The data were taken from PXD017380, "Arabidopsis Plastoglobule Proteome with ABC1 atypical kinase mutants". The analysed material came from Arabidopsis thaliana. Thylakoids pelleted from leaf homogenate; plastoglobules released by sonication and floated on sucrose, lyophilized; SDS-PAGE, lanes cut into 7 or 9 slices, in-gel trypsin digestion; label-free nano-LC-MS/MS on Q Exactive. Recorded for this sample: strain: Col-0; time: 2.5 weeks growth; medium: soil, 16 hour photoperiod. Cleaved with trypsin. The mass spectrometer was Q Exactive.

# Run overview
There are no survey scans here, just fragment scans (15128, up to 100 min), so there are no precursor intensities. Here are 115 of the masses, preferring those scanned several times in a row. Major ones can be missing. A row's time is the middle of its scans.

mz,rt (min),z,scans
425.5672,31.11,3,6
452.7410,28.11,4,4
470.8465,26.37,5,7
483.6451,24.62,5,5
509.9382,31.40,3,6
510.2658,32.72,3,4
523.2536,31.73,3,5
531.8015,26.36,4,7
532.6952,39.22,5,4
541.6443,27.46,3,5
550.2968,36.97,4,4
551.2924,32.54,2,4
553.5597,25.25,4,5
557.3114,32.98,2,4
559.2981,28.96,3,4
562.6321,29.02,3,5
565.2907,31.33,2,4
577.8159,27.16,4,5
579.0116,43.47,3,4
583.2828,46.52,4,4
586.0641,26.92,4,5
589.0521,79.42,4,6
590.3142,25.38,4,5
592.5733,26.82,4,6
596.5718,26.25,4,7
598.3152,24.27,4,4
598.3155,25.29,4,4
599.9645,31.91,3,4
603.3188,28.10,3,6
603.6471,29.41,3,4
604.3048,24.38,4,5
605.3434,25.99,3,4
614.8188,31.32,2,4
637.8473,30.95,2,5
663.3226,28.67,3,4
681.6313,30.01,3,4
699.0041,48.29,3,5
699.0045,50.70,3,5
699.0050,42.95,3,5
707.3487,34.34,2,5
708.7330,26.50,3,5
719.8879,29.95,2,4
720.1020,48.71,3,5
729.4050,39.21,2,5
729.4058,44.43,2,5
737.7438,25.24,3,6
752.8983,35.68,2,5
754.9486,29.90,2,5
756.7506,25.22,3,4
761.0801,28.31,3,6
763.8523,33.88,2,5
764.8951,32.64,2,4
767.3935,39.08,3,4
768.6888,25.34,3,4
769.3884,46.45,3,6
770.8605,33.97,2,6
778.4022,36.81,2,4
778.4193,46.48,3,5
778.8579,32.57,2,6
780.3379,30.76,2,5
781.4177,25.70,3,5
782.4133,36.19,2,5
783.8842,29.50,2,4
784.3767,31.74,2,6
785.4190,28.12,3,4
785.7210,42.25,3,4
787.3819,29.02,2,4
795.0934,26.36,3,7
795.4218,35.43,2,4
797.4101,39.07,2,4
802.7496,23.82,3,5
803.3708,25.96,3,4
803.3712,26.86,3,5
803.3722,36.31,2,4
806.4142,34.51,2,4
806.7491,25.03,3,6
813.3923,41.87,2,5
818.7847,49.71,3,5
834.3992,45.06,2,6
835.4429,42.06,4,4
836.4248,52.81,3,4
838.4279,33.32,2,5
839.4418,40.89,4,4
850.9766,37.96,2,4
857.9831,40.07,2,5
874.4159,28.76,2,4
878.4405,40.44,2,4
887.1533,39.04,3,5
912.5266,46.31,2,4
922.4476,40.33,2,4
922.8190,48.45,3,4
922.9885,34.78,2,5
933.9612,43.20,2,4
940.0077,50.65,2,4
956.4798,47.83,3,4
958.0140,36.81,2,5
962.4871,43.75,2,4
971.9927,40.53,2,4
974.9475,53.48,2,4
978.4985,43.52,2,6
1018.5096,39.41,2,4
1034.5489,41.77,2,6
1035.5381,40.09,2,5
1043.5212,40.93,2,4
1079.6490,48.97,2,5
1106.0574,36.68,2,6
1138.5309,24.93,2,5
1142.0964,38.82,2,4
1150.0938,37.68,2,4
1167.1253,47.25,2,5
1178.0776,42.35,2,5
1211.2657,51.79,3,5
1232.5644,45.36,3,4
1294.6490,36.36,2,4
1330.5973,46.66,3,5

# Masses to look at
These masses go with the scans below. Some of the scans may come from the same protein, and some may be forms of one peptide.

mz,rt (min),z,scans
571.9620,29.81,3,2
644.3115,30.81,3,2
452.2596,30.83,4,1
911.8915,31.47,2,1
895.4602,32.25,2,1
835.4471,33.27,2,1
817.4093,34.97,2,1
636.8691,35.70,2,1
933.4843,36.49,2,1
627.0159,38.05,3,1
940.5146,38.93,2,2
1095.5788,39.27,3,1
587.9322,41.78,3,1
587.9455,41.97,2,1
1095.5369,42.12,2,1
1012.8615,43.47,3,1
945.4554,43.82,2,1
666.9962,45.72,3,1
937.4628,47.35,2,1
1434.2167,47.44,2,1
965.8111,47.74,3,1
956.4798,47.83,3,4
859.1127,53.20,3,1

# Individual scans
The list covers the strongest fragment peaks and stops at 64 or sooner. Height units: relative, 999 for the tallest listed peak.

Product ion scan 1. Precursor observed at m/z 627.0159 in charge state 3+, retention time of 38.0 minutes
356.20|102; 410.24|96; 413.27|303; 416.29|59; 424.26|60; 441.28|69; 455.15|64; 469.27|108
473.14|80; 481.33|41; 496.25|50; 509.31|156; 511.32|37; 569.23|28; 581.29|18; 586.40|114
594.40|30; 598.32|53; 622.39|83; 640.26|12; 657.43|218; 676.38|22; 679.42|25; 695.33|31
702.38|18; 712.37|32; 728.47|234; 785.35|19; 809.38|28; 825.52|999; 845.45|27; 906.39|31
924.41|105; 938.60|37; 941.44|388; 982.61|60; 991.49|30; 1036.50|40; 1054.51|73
Likeliest peptide: VGQAIENNDLPAAGLVLGK
Assignment confidence: high
Fragment matches: 356.20 -> b4; 410.24 -> int. PAAGL; 413.27 -> y9^2+; 416.29 -> y4; 441.28 -> a5; 469.27 -> b5; 509.31 -> int. PAAGLV; 581.29 -> b6-NH3; 586.40 -> y6; 598.32 -> b6; 657.43 -> y7; 695.33 -> b7-NH3; 712.37 -> b7; 728.47 -> y8; 809.38 -> b8-NH3; 825.52 -> y9; 924.41 -> b9-NH3; 938.60 -> y10; 941.44 -> b9; 1036.50 -> b10-H2O; 1054.51 -> b10

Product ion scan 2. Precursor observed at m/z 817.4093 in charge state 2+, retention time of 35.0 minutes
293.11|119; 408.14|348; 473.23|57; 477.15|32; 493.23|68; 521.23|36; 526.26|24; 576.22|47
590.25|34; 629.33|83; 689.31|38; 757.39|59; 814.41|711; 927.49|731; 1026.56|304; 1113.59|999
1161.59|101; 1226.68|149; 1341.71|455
Likeliest peptide: YEDISVLGQRPVEE
Assignment confidence: high
Fragment matches: 293.11 -> b2; 408.14 -> b3; 473.23 -> y4; 493.23 -> a4; 521.23 -> b4; 590.25 -> b5-H2O; 629.33 -> y5; 689.31 -> b6-H2O; 757.39 -> y6; 814.41 -> y7; 927.49 -> y8; 1026.56 -> y9; 1113.59 -> y10; 1161.59 -> b10; 1226.68 -> y11; 1341.71 -> y12

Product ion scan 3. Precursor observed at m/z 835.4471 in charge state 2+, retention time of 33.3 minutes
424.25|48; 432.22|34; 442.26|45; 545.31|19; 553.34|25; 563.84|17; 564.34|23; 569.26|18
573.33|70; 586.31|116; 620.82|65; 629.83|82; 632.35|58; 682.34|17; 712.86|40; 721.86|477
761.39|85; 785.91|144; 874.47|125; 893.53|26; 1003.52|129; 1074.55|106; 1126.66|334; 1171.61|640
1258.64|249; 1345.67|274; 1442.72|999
Likeliest peptide: VKPSSPAELESLMGPK
Assignment confidence: fairly high
Fragment matches: 545.31 -> y5; 569.26 -> int. PSSPAE; 586.31 -> y11^2+; 620.82 -> y12-H2O^2+; 629.83 -> y12^2+; 632.35 -> y6; 712.86 -> y14-H2O^2+; 721.86 -> y14^2+; 761.39 -> y7; 785.91 -> y15^2+; 874.47 -> y8; 1003.52 -> y9; 1074.55 -> y10; 1171.61 -> y11; 1258.64 -> y12; 1345.67 -> y13; 1442.72 -> y14

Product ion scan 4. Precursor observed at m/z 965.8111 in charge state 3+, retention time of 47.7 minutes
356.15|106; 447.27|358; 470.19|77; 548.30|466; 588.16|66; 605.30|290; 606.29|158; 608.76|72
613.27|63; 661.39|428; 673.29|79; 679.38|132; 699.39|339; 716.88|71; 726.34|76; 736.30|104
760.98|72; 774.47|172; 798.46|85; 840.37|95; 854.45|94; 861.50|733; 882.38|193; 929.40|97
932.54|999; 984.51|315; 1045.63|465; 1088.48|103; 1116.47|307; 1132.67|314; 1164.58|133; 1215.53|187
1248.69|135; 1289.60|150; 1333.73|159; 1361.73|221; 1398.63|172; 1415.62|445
Likeliest peptide: LSTSPEENT(fo)EVEAFNSSLASLITSVNK
Assignment confidence: very low
Alternative assignments: LS(fo)TSPEENTEVEAFNSSLASLITSVNK - very low; LSTS(fo)PEENTEVEAFNSSLASLITSVNK - very low; (fo)-LSTSPEENTEVEAFNSSLASLITSVNK - very low
Same sequence; the site is what is uncertain.
Fragment matches (first sequence): 470.19 -> int. PEEN; 548.30 -> y5; 661.39 -> y6; 726.34 -> b7-H2O; 774.47 -> y7; 840.37 -> b8-H2O; 861.50 -> y8; 932.54 -> y9; 1045.63 -> y10; 1088.48 -> a10; 1116.47 -> b10; 1132.67 -> y11; 1215.53 -> b11; 1333.73 -> y13; 1415.62 -> b13

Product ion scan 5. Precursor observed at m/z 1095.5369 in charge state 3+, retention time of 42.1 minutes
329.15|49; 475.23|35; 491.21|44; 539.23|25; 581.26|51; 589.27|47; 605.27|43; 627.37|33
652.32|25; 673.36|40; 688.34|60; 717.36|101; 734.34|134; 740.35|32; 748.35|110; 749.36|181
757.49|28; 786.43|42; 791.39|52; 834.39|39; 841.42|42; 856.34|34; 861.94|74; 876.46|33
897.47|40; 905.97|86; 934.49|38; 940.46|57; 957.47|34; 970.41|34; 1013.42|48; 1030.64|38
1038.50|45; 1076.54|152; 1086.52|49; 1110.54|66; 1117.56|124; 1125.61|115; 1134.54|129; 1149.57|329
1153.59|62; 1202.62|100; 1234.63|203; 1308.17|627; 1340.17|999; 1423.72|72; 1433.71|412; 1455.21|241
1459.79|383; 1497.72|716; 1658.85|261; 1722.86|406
Likeliest peptide: EFVDNPNGLFSAQAAPKPPPAMYFITEGM(ox)K as its M+1 isotope
Assignment confidence: low
Alternative assignments: EFVDN(deam)PNGLFSAQAAPKPPPAMYFITEGM(ox)K - very low
Deamidation and a 13C precursor both add about 1 Da.
Fragment matches (first sequence): 491.21 -> b4; 581.26 -> y5; 652.32 -> y11^2+; 717.36 -> y13-CH4SO^2+; 740.35 -> y13-H2O^2+; 749.36 -> y13^2+; 841.42 -> y7; 856.34 -> b8-NH3; 861.94 -> y15^2+; 897.47 -> y16^2+; 1149.57 -> y21^2+; 1202.62 -> y23-CH4SO^2+; 1234.63 -> y23^2+; 1308.17 -> y25-CH4SO^2+; 1340.17 -> y25^2+; 1433.71 -> y13-CH4SO; 1497.72 -> y13; 1722.86 -> y15

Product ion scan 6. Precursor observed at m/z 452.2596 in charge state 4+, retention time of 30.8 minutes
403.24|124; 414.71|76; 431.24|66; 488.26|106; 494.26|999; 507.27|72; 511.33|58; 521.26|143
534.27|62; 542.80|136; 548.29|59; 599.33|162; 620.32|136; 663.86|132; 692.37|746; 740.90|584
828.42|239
Likeliest peptide: LVLPGELAK(cam)HAVSEGTK
Assignment confidence: fairly high
Fragment matches: 414.71 -> y8^2+; 494.26 -> y14^3+; 507.27 -> y9^2+; 521.26 -> y5; 542.80 -> y10^2+; 599.33 -> y11^2+; 620.32 -> y6; 663.86 -> y12^2+; 692.37 -> y13^2+; 740.90 -> y14^2+; 828.42 -> y8

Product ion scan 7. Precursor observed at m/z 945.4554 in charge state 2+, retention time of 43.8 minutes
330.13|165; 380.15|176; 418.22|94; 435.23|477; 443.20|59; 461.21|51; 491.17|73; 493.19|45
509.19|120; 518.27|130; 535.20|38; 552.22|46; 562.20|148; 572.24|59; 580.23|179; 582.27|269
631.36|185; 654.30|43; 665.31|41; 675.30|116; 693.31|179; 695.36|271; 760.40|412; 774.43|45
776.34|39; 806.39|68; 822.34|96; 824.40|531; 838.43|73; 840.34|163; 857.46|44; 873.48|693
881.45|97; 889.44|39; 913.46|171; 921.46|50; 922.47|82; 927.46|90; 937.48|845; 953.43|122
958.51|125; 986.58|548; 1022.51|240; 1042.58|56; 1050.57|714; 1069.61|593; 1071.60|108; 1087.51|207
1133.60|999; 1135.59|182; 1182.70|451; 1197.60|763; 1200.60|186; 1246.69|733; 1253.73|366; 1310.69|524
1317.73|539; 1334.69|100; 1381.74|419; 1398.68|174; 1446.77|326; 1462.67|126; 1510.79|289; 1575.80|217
Likeliest peptide: SYEEALM(ox)ILELM(ox)PYR
Assignment confidence: high
Fragment matches: 380.15 -> b3; 418.22 -> y3-NH3; 461.21 -> int. EALM(ox); 493.19 -> int. YEEA; 509.19 -> b4; 518.27 -> y4-CH4SO; 580.23 -> b5; 582.27 -> y4; 631.36 -> y5-CH4SO; 675.30 -> b6-H2O; 693.31 -> b6; 695.36 -> y5; 760.40 -> y6-CH4SO; 806.39 -> y6-H2O; 822.34 -> b7-H2O; 824.40 -> y6; 840.34 -> b7; 873.48 -> y7-CH4SO; 889.44 -> b8-CH4SO; 913.46 -> prec-CH4SO^2+; 937.48 -> y7; 953.43 -> b8; 986.58 -> y8-CH4SO; 1050.57 -> y8; 1133.60 -> y9-CH4SO; 1197.60 -> y9; 1246.69 -> y10-CH4SO; 1310.69 -> y10; 1317.73 -> y11-CH4SO; 1381.74 -> y11; 1446.77 -> y12-CH4SO; 1510.79 -> y12; 1575.80 -> y13-CH4SO

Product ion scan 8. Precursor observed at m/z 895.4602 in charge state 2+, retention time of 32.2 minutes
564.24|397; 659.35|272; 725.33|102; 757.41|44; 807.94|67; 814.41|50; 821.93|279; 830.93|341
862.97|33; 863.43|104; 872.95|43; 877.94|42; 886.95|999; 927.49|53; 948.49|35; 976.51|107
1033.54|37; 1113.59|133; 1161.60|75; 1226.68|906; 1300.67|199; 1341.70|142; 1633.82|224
Against scan 2, the neutral mass is about 156.10 Da heavier. Recurring here: that scan's y7, y8, y10, y11 and y12. Shifted by that mass: that scan's b3 to 564.24 (b4 here).
Likeliest peptide: RYEDISVLGQRPVEE
Assignment confidence: high
Fragment matches: 564.24 -> b4; 659.35 -> b11^2+; 757.41 -> b13^2+; 814.41 -> y7; 821.93 -> b14^2+; 863.43 -> b7; 886.95 -> prec-NH3^2+; 927.49 -> y8; 976.51 -> b8; 1033.54 -> b9; 1113.59 -> y10; 1161.60 -> b10; 1226.68 -> y11; 1300.67 -> b11-NH3; 1341.70 -> y12; 1633.82 -> y14

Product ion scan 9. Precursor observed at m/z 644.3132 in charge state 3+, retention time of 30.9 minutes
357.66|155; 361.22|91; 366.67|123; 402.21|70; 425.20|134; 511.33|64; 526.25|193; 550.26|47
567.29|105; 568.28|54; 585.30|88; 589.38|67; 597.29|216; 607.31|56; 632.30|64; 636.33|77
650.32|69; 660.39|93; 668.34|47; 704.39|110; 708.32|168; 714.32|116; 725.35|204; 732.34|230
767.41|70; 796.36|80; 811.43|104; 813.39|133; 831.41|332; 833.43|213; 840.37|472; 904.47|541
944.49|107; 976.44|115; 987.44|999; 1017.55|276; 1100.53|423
Likeliest peptide: EKVNNM(ox)VLFDQATYDK
Assignment confidence: high
Fragment matches: 357.66 -> b6-H2O^2+; 366.67 -> b6^2+; 425.20 -> y3; 526.25 -> y4; 567.29 -> b5-H2O; 568.28 -> b5-NH3; 585.30 -> b5; 597.29 -> y5; 668.34 -> b6-CH4SO; 708.32 -> y6-NH3; 714.32 -> b6-H2O; 725.35 -> y6; 732.34 -> b6; 767.41 -> b7-CH4SO; 813.39 -> b7-H2O; 831.41 -> b7; 840.37 -> y7; 944.49 -> b8; 987.44 -> y8; 1100.53 -> y9

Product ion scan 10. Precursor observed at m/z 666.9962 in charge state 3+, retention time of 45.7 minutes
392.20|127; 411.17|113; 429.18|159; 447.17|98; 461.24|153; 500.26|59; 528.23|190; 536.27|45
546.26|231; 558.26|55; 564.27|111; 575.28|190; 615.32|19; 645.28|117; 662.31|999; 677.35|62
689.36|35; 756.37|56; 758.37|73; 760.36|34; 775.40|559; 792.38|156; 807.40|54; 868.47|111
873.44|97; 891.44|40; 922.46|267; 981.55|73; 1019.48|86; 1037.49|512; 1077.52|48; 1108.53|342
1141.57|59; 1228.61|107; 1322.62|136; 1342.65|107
Likeliest peptide: EFTSVIDVADFLSNGQEK
Assignment confidence: high
Fragment matches: 429.18 -> int. NGQE; 461.24 -> y4; 536.27 -> a5; 546.26 -> b5-H2O; 558.26 -> y5-NH3; 564.27 -> b5; 575.28 -> y5; 645.28 -> y6-NH3; 662.31 -> y6; 677.35 -> b6; 758.37 -> y7-NH3; 775.40 -> y7; 792.38 -> b7; 873.44 -> b8-H2O; 891.44 -> b8; 922.46 -> y8; 1019.48 -> y9-H2O; 1037.49 -> y9; 1077.52 -> b10; 1108.53 -> y10; 1322.62 -> y12

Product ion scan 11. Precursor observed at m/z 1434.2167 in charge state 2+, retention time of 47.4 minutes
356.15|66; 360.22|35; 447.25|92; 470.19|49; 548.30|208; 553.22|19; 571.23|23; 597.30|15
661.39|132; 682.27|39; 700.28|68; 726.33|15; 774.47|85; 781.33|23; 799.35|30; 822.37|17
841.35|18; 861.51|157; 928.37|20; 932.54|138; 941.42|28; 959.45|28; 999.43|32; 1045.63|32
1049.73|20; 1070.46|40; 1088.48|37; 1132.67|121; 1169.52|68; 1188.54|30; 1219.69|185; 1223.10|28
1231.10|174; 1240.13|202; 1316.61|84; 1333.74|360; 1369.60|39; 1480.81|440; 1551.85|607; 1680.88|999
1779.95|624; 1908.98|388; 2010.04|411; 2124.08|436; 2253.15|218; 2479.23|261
Likeliest peptide: LSTSPEENTEVEAFNSSLASLITSVNK
Assignment confidence: high
Fragment matches: 360.22 -> y3; 447.25 -> y4; 470.19 -> int. PEEN; 548.30 -> y5; 571.23 -> int. PEENT; 661.39 -> y6; 700.28 -> int. PEENTE; 726.33 -> b7-H2O; 774.47 -> y7; 841.35 -> b8-NH3; 861.51 -> y8; 932.54 -> y9; 941.42 -> b9-H2O; 1045.63 -> y10; 1070.46 -> b10-H2O; 1088.48 -> b10; 1132.67 -> y11; 1169.52 -> b11-H2O; 1219.69 -> y12; 1231.10 -> y23-H2O^2+; 1240.13 -> y23^2+; 1333.74 -> y13; 1369.60 -> b13-H2O; 1480.81 -> y14; 1551.85 -> y15; 1680.88 -> y16; 1779.95 -> y17; 1908.98 -> y18; 2010.04 -> y19; 2124.08 -> y20; 2253.15 -> y21; 2479.23 -> y23

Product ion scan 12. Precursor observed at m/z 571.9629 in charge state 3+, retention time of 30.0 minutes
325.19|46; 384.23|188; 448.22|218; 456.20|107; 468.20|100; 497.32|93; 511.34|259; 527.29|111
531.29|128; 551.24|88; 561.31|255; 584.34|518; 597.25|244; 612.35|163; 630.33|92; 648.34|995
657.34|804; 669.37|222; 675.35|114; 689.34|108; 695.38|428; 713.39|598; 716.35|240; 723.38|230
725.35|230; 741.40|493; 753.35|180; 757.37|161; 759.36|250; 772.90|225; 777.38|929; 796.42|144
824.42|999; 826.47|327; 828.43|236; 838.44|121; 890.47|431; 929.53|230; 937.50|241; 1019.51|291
Likeliest peptide: VKPS(fo)SPAELESLM(ox)GPK
Assignment confidence: very low
Alternative assignments: VKPSS(fo)PAELESLM(ox)GPK - very low; (fo)-VKPSSPAELESLM(ox)GPK - very low
Same sequence; the site is what is uncertain.
Fragment matches (first sequence): 384.23 -> y4-CH4SO; 448.22 -> y4; 527.29 -> b5; 561.31 -> y5; 584.34 -> y6-CH4SO; 630.33 -> y6-H2O; 648.34 -> y6; 695.38 -> b7; 713.39 -> y7-CH4SO; 759.36 -> y7-H2O; 777.38 -> y7; 796.42 -> a8; 824.42 -> b8; 826.47 -> y8-CH4SO; 890.47 -> y8; 937.50 -> b9; 1019.51 -> y9

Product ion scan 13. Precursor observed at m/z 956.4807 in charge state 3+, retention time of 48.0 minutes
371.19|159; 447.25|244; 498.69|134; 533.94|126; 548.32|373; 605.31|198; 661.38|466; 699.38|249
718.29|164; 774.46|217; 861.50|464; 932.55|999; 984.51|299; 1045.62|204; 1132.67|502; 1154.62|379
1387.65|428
The same neutral mass as scan 11, in a different charge state. Recurring here: that scan's y4, y6, y7, y8, y9, y10 and y11.
Likeliest peptide: LSTSPEENTEVEAFNSSLASLITSVNK
Assignment confidence: fairly high
Fragment matches: 371.19 -> b4-H2O; 447.25 -> y4; 661.38 -> y6; 774.46 -> y7; 861.50 -> y8; 932.55 -> y9; 1045.62 -> y10; 1132.67 -> y11; 1387.65 -> b13

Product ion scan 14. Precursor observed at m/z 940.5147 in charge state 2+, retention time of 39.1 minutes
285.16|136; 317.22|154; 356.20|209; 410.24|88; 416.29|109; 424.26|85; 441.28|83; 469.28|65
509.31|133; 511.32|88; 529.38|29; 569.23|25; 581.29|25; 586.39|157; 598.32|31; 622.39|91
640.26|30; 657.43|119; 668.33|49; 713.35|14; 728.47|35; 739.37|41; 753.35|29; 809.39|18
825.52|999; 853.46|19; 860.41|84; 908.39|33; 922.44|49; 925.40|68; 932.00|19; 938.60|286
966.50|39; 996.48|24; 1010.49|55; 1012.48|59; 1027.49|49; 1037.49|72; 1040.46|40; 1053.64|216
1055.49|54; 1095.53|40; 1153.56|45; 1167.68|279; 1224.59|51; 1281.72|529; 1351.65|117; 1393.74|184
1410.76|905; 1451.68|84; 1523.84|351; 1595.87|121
Likeliest peptide: VGQ(deam)AIENNDLPAAGLVLGK
Assignment confidence: very low
Alternative assignments: VGQAIEN(deam)NDLPAAGLVLGK - very low
Same sequence; the site is what is uncertain.
Fragment matches (first sequence): 317.22 -> y3; 416.29 -> y4; 509.31 -> int. PAAGLV; 529.38 -> y5; 581.29 -> b6-H2O; 586.39 -> y6; 657.43 -> y7; 713.35 -> b7; 728.47 -> y8; 809.39 -> b8-H2O; 825.52 -> y9; 853.46 -> y17-H2O^2+; 925.40 -> b9-NH3; 932.00 -> prec-NH3^2+; 938.60 -> y10; 1037.49 -> b10-H2O; 1053.64 -> y11; 1055.49 -> b10; 1167.68 -> y12; 1281.72 -> y13; 1351.65 -> b14; 1393.74 -> y14-NH3; 1410.76 -> y14; 1523.84 -> y15

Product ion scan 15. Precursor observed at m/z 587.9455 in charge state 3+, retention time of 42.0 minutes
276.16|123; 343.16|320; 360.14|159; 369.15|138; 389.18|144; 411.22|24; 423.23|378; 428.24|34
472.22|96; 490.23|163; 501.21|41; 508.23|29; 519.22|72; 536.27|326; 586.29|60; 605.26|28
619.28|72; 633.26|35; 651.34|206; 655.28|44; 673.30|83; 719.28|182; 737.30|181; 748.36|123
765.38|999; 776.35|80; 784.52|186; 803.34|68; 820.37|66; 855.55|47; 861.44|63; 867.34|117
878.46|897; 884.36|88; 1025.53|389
Likeliest peptide: AM(ox)GIM(ox)NSFINDIFEK
Assignment confidence: high
Fragment matches: 276.16 -> y2; 343.16 -> int. IND; 389.18 -> b4; 423.23 -> y3; 490.23 -> int. FIND; 651.34 -> y5; 673.30 -> b7-CH4SO; 719.28 -> b7-H2O; 737.30 -> b7; 748.36 -> y6-NH3; 765.38 -> y6; 820.37 -> b8-CH4SO; 861.44 -> y7-NH3; 867.34 -> b8-NH3; 878.46 -> y7; 884.36 -> b8; 1025.53 -> y8

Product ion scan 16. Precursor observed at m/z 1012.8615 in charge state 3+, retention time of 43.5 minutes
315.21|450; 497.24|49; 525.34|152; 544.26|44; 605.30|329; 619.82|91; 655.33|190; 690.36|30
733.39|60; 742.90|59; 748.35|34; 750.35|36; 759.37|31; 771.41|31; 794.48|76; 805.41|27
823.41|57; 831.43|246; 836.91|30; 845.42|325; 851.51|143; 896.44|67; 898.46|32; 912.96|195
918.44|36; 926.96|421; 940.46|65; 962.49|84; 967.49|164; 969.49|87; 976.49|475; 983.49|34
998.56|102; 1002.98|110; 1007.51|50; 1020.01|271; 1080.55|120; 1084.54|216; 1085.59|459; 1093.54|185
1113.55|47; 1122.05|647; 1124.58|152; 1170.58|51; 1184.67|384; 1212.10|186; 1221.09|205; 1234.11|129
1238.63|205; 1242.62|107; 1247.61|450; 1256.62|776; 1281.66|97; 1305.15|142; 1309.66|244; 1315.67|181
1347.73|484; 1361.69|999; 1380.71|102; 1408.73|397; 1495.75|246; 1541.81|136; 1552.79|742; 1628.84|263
Likeliest peptide: ASFRDIYSALNAVSGHYVSFGPTAPIPAK
Assignment confidence: high
Fragment matches: 497.24 -> b9-H2O^2+; 525.34 -> y5; 619.82 -> b11^2+; 655.33 -> b12^2+; 690.36 -> b6; 742.90 -> y14^2+; 771.41 -> y15^2+; 794.48 -> y8; 836.91 -> b16-NH3^2+; 845.42 -> b16^2+; 851.51 -> y9; 918.44 -> b17-NH3^2+; 926.96 -> b17^2+; 940.46 -> b8; 967.49 -> b18-H2O^2+; 976.49 -> b18^2+; 998.56 -> y10; 1020.01 -> b19^2+; 1084.54 -> b20-H2O^2+; 1085.59 -> y11; 1093.54 -> b20^2+; 1113.55 -> b21-NH3^2+; 1122.05 -> b21^2+; 1124.58 -> b10; 1170.58 -> b22^2+; 1184.67 -> y12; 1212.10 -> b23-H2O^2+; 1221.09 -> b23^2+; 1238.63 -> b11; 1247.61 -> b24-H2O^2+; 1256.62 -> b24^2+; 1281.66 -> a12; 1305.15 -> b25^2+; 1309.66 -> b12; 1347.73 -> y13; 1361.69 -> b26^2+; 1408.73 -> b13; 1495.75 -> b14; 1541.81 -> y15; 1552.79 -> b15; 1628.84 -> y16

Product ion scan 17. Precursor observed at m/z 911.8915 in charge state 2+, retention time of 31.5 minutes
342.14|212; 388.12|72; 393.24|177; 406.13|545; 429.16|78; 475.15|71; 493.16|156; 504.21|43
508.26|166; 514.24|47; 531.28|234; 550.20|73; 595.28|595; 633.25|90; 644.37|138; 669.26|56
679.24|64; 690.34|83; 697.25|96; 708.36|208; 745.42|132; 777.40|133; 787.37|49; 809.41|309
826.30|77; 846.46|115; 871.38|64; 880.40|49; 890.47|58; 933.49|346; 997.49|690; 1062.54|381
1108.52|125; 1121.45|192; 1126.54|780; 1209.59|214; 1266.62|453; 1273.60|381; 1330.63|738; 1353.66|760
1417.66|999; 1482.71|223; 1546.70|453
Likeliest peptide: M(ox)EESGFESTTISDVM(ox)K
Assignment confidence: high
Fragment matches: 388.12 -> b3-H2O; 406.13 -> b3; 429.16 -> b4-CH4SO; 475.15 -> b4-H2O; 493.16 -> b4; 531.28 -> y5-CH4SO; 595.28 -> y5; 633.25 -> b6-CH4SO; 644.37 -> y6-CH4SO; 669.26 -> a6; 679.24 -> b6-H2O; 697.25 -> b6; 708.36 -> y6; 745.42 -> y7-CH4SO; 809.41 -> y7; 826.30 -> b7; 846.46 -> y8-CH4SO; 933.49 -> y9-CH4SO; 997.49 -> y9; 1062.54 -> y10-CH4SO; 1108.52 -> y10-H2O; 1126.54 -> y10; 1266.62 -> y12-CH4SO; 1273.60 -> y11; 1330.63 -> y12; 1353.66 -> y13-CH4SO; 1417.66 -> y13; 1482.71 -> y14-CH4SO; 1546.70 -> y14

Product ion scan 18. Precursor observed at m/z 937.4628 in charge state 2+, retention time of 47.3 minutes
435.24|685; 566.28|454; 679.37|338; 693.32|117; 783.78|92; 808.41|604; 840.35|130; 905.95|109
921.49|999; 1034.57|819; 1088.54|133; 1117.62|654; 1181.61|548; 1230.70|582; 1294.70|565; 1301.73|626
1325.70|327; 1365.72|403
Relative to scan 7, this peptide measures about 15.99 Da lighter. Recurring here: that scan's b6 and b7. Moved by the same mass: that scan's y4 to 566.28, y5 to 679.37, y6 to 808.41, y7 to 921.49, y8 to 1034.57.
Likeliest peptide: SYEEALM(ox)ILELMPYR
Assignment confidence: high
Fragment matches: 435.24 -> y3; 566.28 -> y4; 679.37 -> y5; 693.32 -> b6; 808.41 -> y6; 840.35 -> b7; 921.49 -> y7; 1034.57 -> y8; 1117.62 -> y9-CH4SO; 1181.61 -> y9; 1230.70 -> y10-CH4SO; 1294.70 -> y10; 1301.73 -> y11-CH4SO; 1365.72 -> y11

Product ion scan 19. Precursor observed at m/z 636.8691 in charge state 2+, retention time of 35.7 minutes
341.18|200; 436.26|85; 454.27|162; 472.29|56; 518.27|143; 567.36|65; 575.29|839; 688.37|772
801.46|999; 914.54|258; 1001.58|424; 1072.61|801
Likeliest peptide: TRTILDTLSPR
Assignment confidence: fairly high
Fragment matches: 472.29 -> b4; 688.37 -> y6; 801.46 -> b7; 914.54 -> b8; 1001.58 -> b9

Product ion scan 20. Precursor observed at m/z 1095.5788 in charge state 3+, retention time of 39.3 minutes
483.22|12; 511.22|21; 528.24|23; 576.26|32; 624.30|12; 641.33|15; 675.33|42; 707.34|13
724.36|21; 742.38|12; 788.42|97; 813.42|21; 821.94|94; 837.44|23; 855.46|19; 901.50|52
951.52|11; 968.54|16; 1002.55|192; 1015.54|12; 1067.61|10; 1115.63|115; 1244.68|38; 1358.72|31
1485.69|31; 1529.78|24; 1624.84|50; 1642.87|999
Likeliest peptide: no peptide assigned

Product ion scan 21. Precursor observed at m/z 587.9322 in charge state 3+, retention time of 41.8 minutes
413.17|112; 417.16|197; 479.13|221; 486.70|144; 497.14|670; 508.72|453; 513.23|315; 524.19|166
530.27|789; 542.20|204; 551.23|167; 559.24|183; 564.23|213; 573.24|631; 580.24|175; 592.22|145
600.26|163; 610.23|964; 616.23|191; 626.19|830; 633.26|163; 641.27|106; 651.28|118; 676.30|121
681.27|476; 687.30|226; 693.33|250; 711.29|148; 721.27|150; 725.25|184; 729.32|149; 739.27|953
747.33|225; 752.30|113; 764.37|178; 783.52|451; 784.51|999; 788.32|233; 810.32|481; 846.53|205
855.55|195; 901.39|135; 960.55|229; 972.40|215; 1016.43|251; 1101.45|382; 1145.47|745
Likeliest peptide: no peptide assigned

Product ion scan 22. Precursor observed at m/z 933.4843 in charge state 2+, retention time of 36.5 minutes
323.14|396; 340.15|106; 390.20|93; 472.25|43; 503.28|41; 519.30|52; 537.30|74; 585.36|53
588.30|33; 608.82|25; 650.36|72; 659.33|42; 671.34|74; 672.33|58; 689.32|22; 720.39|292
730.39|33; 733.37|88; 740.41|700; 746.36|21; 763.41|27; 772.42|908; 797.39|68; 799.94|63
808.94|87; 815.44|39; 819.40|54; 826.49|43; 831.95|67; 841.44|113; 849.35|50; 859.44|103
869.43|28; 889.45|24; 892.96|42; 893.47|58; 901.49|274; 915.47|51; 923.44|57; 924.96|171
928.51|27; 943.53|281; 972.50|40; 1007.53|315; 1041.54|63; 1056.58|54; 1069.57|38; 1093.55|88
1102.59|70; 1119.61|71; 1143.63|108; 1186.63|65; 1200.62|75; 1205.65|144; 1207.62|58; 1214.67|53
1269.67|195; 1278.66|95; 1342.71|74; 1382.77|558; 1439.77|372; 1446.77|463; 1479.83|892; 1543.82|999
Likeliest peptide: ANHPPAASLPLM(ox)FIDGAK
Assignment confidence: high
Fragment matches: 323.14 -> b3; 390.20 -> y4; 503.28 -> y5; 537.30 -> int. PPAASL; 588.30 -> b6; 608.82 -> b12^2+; 650.36 -> y6; 659.33 -> b7; 740.41 -> y15-CH4SO^2+; 746.36 -> b8; 763.41 -> y15-H2O^2+; 772.42 -> y15^2+; 797.39 -> y7; 831.95 -> y16-H2O^2+; 841.44 -> b9-H2O; 859.44 -> b9; 889.45 -> y17-NH3^2+; 901.49 -> prec-CH4SO^2+; 924.96 -> prec-NH3^2+; 943.53 -> y9-CH4SO; 1007.53 -> y9; 1069.57 -> b11; 1102.59 -> y10-H2O; 1207.62 -> y11; 1214.67 -> y12-CH4SO; 1278.66 -> y12; 1382.77 -> y14-CH4SO; 1446.77 -> y14; 1479.83 -> y15-CH4SO; 1543.82 -> y15

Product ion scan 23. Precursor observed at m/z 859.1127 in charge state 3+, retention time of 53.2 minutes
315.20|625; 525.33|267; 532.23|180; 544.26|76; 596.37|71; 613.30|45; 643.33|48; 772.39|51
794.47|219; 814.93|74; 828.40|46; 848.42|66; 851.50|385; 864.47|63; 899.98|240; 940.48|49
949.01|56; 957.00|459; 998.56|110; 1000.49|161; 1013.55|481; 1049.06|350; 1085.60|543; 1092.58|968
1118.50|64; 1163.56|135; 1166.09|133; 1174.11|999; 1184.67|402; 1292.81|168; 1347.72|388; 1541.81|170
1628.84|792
Relative to scan 16, the neutral mass is about 461.25 Da lighter. The peaks in common include that scan's y8, y9, y10, y11, y12, y13, y15 and y16. Shifted by that mass: scan 16's b12 to 848.42 (b8 here).
Likeliest peptide: DIYSALNAVSGHYVSFGPTAPIPAK
Assignment confidence: high
Fragment matches: 315.20 -> y3; 525.33 -> y5; 532.23 -> b5-H2O; 596.37 -> y6; 794.47 -> y8; 814.93 -> y16^2+; 848.42 -> b8; 851.50 -> y9; 864.47 -> y17^2+; 899.98 -> y18^2+; 957.00 -> y19^2+; 998.56 -> y10; 1013.55 -> y20^2+; 1049.06 -> y21^2+; 1085.60 -> y11; 1092.58 -> y22^2+; 1174.11 -> y23^2+; 1184.67 -> y12; 1347.72 -> y13; 1541.81 -> y15; 1628.84 -> y16

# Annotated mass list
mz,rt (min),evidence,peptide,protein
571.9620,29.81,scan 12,VKPS(fo)SPAELESLM(ox)GPK (only a guess),"GDH1, if the peptide is right"
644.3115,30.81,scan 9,EKVNNM(ox)VLFDQATYDK,RPS25A (or a close relative)
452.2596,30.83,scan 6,LVLPGELAK(cam)HAVSEGTK,At2g28720 (or a close relative)
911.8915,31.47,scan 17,M(ox)EESGFESTTISDVM(ox)K,chorismate mutase (A0A7G2FDR8)
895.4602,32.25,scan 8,RYEDISVLGQRPVEE,QCR9
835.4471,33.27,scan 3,VKPSSPAELESLMGPK,GDH1
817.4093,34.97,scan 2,YEDISVLGQRPVEE,QCR9
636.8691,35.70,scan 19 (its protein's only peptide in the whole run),TRTILDTLSPR,MCTP2 (rests on one peptide)
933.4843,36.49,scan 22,ANHPPAASLPLM(ox)FIDGAK,HPP transmembrane region domain-containing protein (Q8LAK4)
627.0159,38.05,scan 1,VGQAIENNDLPAAGLVLGK,At4g02530
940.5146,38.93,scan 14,VGQ(deam)AIENNDLPAAGLVLGK (only a guess),"At4g02530, if the peptide is right"
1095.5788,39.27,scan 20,unknown,-
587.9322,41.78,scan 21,unknown,-
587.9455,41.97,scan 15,AM(ox)GIM(ox)NSFINDIFEK,At2g28720 (or a close relative)
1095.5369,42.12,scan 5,EFVDNPNGLFSAQAAPKPPPAMYFITEGM(ox)K as its M+1 isotope (uncertain),FKBP18
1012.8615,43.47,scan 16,ASFRDIYSALNAVSGHYVSFGPTAPIPAK,PSB27-1
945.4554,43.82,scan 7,SYEEALM(ox)ILELM(ox)PYR,rpl22
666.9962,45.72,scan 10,EFTSVIDVADFLSNGQEK,At5g52970
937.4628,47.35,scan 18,SYEEALM(ox)ILELMPYR,rpl22
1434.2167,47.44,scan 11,LSTSPEENTEVEAFNSSLASLITSVNK,At4g02530
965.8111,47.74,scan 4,LSTSPEENT(fo)EVEAFNSSLASLITSVNK (only a guess),"At4g02530, if the peptide is right"
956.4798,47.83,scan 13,LSTSPEENTEVEAFNSSLASLITSVNK,At4g02530
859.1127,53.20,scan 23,DIYSALNAVSGHYVSFGPTAPIPAK,PSB27-1

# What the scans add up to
- Scans 1, 11 and 13: 2 peptides of Thylakoid lumenal 16.5 kDa protein, chloroplastic (At4g02530, O22773). These scans cover residues 122-140 and 157-183 of its 216 residues. Scans 4 and 14 may belong here too.
- Scans 2 and 8: 2 peptides of Cytochrome b-c1 complex subunit 9, mitochondrial (QCR9, Q9LXJ2). These scans cover residues 58-72 of its 72 residues.
- Scans 6 and 15: 2 peptides of Histone H2B.3 (At2g28720, Q9SI96). These scans cover residues 85-99 and 127-143 of its 151 residues. Each could also come from a close relative.
- Scans 16 and 23: 2 peptides of Photosystem II repair protein PSB27-H1, chloroplastic (PSB27-1, Q9LR64). These scans cover residues 126-154 of its 174 residues.